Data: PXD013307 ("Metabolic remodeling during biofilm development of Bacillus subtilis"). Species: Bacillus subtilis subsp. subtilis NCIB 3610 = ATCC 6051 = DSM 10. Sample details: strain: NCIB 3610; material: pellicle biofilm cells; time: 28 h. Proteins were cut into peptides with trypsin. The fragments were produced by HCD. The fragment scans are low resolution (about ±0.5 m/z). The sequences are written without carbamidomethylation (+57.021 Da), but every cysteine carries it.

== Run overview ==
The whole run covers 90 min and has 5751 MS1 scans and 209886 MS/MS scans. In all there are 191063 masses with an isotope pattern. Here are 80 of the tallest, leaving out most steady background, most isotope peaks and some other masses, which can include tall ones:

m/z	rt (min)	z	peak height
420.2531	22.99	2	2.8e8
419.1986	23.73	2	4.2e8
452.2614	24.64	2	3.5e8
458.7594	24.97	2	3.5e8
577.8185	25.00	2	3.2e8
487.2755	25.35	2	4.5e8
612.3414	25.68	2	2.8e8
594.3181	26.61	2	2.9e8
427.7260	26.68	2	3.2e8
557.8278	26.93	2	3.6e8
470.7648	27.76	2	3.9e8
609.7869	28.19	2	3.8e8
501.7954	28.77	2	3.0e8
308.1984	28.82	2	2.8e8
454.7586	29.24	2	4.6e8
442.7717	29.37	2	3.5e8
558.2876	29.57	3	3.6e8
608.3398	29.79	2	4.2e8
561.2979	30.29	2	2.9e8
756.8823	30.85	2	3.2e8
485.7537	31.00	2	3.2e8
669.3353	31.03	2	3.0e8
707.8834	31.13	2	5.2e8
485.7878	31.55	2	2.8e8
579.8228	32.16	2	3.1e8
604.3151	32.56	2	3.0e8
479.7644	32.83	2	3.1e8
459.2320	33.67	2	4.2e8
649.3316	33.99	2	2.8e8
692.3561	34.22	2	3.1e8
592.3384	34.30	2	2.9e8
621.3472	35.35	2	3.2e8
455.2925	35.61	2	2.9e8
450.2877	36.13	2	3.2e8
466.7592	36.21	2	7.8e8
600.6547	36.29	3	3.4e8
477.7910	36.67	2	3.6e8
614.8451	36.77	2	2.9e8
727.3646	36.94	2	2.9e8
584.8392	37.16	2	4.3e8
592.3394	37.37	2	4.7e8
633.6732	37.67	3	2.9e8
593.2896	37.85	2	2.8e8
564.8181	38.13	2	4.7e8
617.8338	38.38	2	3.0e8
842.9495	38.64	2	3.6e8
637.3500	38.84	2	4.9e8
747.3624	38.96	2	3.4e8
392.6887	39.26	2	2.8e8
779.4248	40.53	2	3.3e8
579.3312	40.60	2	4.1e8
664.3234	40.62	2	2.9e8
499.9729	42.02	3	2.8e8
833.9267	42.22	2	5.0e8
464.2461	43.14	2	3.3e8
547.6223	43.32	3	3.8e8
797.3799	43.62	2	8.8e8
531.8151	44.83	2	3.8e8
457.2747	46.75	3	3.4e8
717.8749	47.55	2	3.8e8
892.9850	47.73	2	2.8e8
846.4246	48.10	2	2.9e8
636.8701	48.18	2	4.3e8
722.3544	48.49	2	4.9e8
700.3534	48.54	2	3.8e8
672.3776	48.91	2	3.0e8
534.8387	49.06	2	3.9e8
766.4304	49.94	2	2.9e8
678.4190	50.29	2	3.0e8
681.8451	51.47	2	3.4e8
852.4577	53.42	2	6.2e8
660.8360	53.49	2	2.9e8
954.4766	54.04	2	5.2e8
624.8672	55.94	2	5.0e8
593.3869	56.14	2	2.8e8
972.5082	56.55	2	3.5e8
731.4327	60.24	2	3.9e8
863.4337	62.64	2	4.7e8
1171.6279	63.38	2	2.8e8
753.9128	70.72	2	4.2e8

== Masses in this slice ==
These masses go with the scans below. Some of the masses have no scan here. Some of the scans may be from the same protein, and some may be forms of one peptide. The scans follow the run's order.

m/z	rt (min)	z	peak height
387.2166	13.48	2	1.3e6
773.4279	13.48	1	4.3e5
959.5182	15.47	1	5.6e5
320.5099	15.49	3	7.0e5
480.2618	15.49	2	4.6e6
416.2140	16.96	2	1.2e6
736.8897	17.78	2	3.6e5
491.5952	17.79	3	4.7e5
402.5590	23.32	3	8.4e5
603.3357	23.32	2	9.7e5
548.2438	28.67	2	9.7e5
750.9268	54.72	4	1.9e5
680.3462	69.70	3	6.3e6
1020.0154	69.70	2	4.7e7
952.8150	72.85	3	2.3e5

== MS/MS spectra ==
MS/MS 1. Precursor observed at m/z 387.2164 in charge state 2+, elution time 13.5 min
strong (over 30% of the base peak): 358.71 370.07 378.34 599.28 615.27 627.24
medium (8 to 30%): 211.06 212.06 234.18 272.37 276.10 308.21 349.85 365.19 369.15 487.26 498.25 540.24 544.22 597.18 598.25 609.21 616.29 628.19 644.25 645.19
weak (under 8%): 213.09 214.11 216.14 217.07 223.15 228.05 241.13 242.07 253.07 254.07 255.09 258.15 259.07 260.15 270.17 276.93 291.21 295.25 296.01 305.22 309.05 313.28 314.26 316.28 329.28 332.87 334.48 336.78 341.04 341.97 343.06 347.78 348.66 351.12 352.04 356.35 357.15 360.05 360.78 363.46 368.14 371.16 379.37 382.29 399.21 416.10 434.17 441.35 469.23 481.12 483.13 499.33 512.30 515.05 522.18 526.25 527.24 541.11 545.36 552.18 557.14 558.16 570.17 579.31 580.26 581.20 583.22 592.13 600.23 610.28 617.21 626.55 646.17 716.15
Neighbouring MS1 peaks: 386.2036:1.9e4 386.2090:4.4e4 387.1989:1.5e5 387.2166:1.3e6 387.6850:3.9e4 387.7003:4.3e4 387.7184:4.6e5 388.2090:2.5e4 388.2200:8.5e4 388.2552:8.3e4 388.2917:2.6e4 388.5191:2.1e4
Assignments: 212.06: b3-H2O; 234.18: y2; 291.21: y3; 308.21: y6²⁺; 358.71: y7²⁺; 368.14: b4-H2O; 369.15: b4-NH3; 378.34: prec-H2O²⁺; 483.13: b5; 522.18: b6-H2O; 526.25: y5-H2O; 540.24: b6; 541.11: b6 iso1; 544.22: y5; 545.36: y5 iso1; 609.21: b7-H2O; 615.27: y6; 616.29: y6 iso1; 627.24: b7; 628.19: b7 iso1
ID: GTARPGSK
Estimated confidence: strong
Alternative assignments: none close
Source protein: Repressor Rok (rok, O34857)

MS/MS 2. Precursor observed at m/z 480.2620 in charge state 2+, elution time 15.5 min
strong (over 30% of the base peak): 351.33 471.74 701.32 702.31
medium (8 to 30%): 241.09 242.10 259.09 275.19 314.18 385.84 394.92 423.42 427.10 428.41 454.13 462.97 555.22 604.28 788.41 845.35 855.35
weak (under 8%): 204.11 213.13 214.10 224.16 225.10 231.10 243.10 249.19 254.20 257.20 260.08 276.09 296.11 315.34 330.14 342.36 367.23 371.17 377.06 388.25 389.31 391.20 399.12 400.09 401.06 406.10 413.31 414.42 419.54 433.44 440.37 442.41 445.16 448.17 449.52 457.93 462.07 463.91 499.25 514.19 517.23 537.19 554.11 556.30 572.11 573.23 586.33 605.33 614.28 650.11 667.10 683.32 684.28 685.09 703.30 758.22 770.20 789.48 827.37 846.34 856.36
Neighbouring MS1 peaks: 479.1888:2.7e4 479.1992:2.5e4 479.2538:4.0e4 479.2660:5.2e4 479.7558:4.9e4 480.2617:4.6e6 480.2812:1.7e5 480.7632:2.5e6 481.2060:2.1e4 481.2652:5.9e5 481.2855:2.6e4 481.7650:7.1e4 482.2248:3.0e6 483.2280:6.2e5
Assignments: 231.10: a3; 241.09: b3-H2O; 242.10: b3-NH3; 257.20: y2-H2O; 259.09: b3; 275.19: y2; 351.33: y6²⁺; 385.84: y7-H2O²⁺; 388.25: y3; 389.31: y3 iso1; 394.92: y7²⁺; 423.42: y8²⁺; 517.23: y4; 555.22: b6-NH3; 556.30: b6-NH3 iso1; 604.28: y5; 605.33: y5 iso1; 683.32: y6-H2O; 684.28: y6-H2O iso1; 701.32: y6; 702.31: y6 iso1; 788.41: y7; 789.48: y7 iso1; 845.35: y8; 846.34: y8 iso1
ID: NGSPSEIKK
Estimated confidence: very strong
Alternative assignments: none close
Source protein: Repressor Rok (rok, O34857)

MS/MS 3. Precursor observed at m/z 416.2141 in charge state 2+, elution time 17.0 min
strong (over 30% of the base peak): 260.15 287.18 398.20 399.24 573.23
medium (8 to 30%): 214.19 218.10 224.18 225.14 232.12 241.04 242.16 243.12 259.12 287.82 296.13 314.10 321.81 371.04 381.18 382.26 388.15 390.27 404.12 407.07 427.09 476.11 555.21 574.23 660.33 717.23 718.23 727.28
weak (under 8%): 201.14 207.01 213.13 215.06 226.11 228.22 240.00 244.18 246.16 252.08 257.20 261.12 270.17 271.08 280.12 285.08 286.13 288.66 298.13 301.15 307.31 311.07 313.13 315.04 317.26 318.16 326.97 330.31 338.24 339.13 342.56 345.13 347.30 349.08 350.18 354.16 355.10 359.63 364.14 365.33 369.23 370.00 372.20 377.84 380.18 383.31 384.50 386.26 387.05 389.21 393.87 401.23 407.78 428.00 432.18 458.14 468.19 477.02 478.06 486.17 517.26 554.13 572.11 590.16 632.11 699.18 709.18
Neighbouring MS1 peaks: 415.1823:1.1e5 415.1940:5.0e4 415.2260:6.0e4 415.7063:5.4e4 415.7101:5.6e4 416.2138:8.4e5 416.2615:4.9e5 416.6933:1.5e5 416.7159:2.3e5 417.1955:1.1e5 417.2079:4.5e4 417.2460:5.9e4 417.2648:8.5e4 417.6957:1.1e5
Relative to scan 2, the neutral mass is about 128.10 Da lighter. Recurring here: that scan's b3. Moved by the same mass, divided by the ion's charge: that scan's y3 to 260.15 (y2 here), y5 to 476.11 (y4 here), y6 to 573.23 (y5 here), y6²⁺ to 287.18 (y5²⁺ here), y7 to 660.33 (y6 here).
Assignments: 241.04: b3-H2O; 242.16: y2-H2O or b3-NH3; 259.12: b3; 260.15: y2; 287.18: y5²⁺; 407.07: prec-H2O²⁺; 476.11: y4; 477.02: y4 iso1; 554.13: b6-H2O; 555.21: b6-NH3 or y5-H2O; 572.11: b6; 573.23: y5; 574.23: y5 iso1; 660.33: y6; 717.23: y7; 718.23: y7 iso1
ID: NGSPSEIK
Estimated confidence: very strong
Alternative assignments: none close
Source protein: Repressor Rok (rok, O34857)

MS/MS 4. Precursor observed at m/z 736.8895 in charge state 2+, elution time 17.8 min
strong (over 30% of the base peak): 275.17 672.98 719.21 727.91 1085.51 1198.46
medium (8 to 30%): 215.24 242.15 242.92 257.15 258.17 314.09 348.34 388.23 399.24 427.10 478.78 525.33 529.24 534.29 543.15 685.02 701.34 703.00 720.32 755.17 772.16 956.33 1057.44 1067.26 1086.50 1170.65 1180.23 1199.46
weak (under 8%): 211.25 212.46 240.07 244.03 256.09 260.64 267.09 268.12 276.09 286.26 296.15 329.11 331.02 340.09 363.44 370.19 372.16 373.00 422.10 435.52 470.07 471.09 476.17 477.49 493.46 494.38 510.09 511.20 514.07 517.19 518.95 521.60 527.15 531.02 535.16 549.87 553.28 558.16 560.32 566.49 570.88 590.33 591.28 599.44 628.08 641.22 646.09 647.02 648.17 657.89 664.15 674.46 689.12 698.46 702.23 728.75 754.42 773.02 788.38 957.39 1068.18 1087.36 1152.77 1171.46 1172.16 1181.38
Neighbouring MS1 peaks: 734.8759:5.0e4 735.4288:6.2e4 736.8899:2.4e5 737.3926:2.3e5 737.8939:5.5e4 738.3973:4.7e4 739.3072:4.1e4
Against scan 2, the neutral mass is about 513.25 Da heavier. The peaks in common include scan 2's y2, y3, y4, y6 and y7. Shifted by that mass: that scan's b3 to 772.16 (b7 here).
Assignments: 257.15: y2-H2O; 275.17: y2; 340.09: b3-H2O; 370.19: y3-H2O; 388.23: y3; 478.78: b9²⁺; 517.19: y4; 543.15: b10²⁺; 701.34: y6; 702.23: y6 iso1; 727.91: prec-H2O²⁺; 755.17: b7-NH3; 772.16: b7; 788.38: y7; 956.33: b9; 957.39: b9 iso1; 1057.44: a10; 1085.51: b10; 1086.50: b10 iso1; 1198.46: b11; 1199.46: b11 iso1
ID: ELDRNGSPSEIKK
Estimated confidence: very strong
Alternative assignments: none close
Source protein: Repressor Rok (rok, O34857)

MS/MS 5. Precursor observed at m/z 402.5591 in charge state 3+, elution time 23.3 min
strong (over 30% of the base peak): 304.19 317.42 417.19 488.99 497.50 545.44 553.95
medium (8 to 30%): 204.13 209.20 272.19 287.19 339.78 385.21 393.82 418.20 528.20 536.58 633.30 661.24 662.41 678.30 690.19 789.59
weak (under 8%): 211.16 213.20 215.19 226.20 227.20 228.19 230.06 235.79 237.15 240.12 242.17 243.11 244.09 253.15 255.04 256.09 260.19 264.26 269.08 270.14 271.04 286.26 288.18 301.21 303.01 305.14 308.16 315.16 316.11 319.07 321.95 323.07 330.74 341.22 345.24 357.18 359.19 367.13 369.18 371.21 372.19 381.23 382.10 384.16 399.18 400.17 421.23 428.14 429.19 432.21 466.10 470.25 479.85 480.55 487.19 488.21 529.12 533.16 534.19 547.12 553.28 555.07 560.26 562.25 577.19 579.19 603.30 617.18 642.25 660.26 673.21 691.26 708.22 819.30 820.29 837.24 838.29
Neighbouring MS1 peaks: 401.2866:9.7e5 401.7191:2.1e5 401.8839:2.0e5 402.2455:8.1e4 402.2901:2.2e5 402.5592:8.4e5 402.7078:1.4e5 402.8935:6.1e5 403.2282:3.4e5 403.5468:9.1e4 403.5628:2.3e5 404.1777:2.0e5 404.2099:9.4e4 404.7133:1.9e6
Assignments: 209.20: y3²⁺; 213.20: b2; 287.19: y2-NH3; 304.19: y2; 417.19: y3; 418.20: y3 iso1; 497.50: y7²⁺; 528.20: y4-NH3; 529.12: y4-NH3 iso1; 545.44: y4; 553.95: y8²⁺; 661.24: b5; 789.59: b6
ID: VIREYQIER
Estimated confidence: very strong
Alternative assignments: none close
Source protein: Repressor Rok (rok, O34857)

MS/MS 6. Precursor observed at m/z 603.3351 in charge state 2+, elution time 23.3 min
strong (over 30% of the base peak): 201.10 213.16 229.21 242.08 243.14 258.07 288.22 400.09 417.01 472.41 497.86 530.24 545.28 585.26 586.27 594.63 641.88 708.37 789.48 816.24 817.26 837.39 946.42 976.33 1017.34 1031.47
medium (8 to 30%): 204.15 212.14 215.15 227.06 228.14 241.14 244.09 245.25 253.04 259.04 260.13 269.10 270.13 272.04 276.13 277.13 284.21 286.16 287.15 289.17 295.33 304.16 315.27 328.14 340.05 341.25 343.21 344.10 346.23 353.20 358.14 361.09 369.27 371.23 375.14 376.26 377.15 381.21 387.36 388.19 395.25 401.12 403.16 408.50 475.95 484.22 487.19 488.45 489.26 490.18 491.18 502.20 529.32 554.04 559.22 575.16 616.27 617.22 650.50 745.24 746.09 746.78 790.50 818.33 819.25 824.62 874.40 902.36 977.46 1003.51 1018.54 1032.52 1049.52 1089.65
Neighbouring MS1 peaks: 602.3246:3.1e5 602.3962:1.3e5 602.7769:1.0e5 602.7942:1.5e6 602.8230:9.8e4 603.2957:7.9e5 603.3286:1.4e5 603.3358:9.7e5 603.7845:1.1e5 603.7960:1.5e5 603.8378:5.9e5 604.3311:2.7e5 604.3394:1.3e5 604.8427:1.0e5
The same neutral mass as scan 5, at another charge and at about the same time. The peaks in common include that scan's b2, b6, y2, y3 and y4.
Assignments: 213.16: b2; 286.16: y2-H2O; 287.15: y2-NH3; 304.16: y2; 369.27: b3; 417.01: y3; 545.28: y4; 594.63: prec-H2O²⁺; 708.37: y5; 789.48: b6; 790.50: b6 iso1; 837.39: y6; 902.36: b7; 1031.47: b8; 1032.52: b8 iso1
ID: VIREYQIER
Estimated confidence: very strong
Alternative assignments: none close
Source protein: Repressor Rok (rok, O34857)

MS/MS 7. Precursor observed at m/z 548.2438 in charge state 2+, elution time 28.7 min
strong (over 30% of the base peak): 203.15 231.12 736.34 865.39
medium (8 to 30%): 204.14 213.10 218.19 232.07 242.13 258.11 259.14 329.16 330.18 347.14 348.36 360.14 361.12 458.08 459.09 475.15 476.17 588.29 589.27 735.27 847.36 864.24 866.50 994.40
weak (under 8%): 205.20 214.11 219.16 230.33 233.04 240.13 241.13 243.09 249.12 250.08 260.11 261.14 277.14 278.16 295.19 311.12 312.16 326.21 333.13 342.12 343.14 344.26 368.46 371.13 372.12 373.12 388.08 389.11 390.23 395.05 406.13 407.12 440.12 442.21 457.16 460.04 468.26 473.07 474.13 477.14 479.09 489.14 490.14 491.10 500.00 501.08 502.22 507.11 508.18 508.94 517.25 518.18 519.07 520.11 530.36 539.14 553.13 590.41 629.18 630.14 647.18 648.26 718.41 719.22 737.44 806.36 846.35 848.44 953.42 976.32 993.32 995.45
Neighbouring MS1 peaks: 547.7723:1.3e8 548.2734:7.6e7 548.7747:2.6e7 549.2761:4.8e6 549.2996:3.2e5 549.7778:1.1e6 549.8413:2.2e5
Assignments: none
ID: none found

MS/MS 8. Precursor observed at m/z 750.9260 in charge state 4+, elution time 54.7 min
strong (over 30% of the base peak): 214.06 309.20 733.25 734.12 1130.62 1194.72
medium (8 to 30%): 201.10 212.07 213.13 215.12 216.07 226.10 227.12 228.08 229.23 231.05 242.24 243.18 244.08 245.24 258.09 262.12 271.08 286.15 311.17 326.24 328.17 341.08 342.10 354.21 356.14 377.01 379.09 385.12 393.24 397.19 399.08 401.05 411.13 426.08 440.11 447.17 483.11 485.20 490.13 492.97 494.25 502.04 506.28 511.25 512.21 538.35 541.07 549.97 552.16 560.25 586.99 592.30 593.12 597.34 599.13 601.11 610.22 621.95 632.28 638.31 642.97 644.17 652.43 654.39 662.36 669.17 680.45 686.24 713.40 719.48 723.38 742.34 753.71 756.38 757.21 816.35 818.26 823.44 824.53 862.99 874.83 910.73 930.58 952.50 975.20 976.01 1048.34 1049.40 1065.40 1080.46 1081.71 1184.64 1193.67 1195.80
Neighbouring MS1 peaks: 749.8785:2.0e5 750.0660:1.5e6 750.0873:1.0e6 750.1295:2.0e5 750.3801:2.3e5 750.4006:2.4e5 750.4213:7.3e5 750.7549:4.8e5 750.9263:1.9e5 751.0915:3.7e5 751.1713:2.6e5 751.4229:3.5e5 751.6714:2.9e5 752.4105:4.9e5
Assignments: none
ID: no peptide assigned

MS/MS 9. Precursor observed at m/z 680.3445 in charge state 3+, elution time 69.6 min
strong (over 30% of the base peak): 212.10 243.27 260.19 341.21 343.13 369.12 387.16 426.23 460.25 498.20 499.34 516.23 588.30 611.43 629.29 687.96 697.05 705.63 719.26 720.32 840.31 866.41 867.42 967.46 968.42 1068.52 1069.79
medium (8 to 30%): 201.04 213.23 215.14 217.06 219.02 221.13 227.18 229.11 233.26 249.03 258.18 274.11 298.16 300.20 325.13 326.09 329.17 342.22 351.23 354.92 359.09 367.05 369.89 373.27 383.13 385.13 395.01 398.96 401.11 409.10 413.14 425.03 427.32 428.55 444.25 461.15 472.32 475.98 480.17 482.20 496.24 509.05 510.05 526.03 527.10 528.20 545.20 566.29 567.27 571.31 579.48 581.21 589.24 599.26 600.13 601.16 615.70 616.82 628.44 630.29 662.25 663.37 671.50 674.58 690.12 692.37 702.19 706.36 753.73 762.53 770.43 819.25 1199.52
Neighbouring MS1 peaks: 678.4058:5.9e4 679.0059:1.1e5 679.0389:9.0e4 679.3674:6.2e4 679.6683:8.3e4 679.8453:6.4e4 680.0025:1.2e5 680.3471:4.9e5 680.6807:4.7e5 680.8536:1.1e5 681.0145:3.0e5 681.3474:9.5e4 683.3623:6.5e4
Assignments: 217.06: b2; 260.19: y2; 274.11: b3; 359.09: a4; 369.12: b4-H2O; 373.27: y3; 387.16: b4; 460.25: y4; 461.15: y4 iso1; 498.20: b5-H2O; 499.34: b5-H2O iso1; 516.23: b5; 571.31: y5-NH3; 588.30: y5; 589.24: y5 iso1; 629.29: b6; 630.29: b6 iso1; 674.58: prec-H2O³⁺; 705.63: y12²⁺; 719.26: y6; 720.32: y6 iso1; 762.53: y13²⁺; 840.31: b8; 866.41: y7; 867.42: y7 iso1; 967.46: y8; 968.42: y8 iso1; 1068.52: y9; 1199.52: y10
ID: ESGLEIPNMTTFMQSLIK
Estimated confidence: very strong
Alternative assignments: none close
Source protein: Repressor Rok (rok, O34857)

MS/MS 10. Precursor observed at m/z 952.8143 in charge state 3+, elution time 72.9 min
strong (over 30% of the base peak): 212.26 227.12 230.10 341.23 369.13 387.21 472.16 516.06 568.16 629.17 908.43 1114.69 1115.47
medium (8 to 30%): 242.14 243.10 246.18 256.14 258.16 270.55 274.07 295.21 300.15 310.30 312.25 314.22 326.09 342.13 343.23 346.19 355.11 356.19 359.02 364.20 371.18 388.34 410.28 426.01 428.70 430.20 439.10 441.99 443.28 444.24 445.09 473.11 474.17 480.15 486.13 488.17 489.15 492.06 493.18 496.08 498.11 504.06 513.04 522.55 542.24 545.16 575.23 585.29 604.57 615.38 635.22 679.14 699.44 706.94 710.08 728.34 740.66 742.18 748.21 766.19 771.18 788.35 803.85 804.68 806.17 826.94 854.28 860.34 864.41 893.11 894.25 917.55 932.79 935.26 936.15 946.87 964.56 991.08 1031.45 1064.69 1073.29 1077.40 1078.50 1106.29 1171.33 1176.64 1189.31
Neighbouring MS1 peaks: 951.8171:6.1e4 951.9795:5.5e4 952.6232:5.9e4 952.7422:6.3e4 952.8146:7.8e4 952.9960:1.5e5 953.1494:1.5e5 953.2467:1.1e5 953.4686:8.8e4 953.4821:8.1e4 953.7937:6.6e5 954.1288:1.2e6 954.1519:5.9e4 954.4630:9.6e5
Assignments: none
ID: unknown

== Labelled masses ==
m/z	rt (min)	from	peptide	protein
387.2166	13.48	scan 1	GTARPGSK	rok
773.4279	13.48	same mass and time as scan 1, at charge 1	GTARPGSK	rok
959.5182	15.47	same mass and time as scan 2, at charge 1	NGSPSEIKK	rok
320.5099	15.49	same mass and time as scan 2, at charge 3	NGSPSEIKK	rok
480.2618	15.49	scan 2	NGSPSEIKK	rok
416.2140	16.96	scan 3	NGSPSEIK	rok
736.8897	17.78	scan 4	ELDRNGSPSEIKK	rok
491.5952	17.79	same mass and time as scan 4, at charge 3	ELDRNGSPSEIKK	rok
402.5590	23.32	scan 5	VIREYQIER	rok
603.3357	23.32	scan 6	VIREYQIER	rok
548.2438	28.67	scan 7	no label	-
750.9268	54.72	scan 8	no label	-
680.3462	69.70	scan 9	ESGLEIPNMTTFMQSLIK	rok
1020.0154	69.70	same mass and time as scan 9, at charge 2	ESGLEIPNMTTFMQSLIK	rok
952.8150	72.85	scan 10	no label	-

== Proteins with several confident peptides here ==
- Scans 1, 2, 3, 4, 5, 6 and 9: 6 peptides of Repressor Rok (rok, O34857). These scans cover residues 22-30, 39-51, 109-116 and 147-164 of its 191 residues.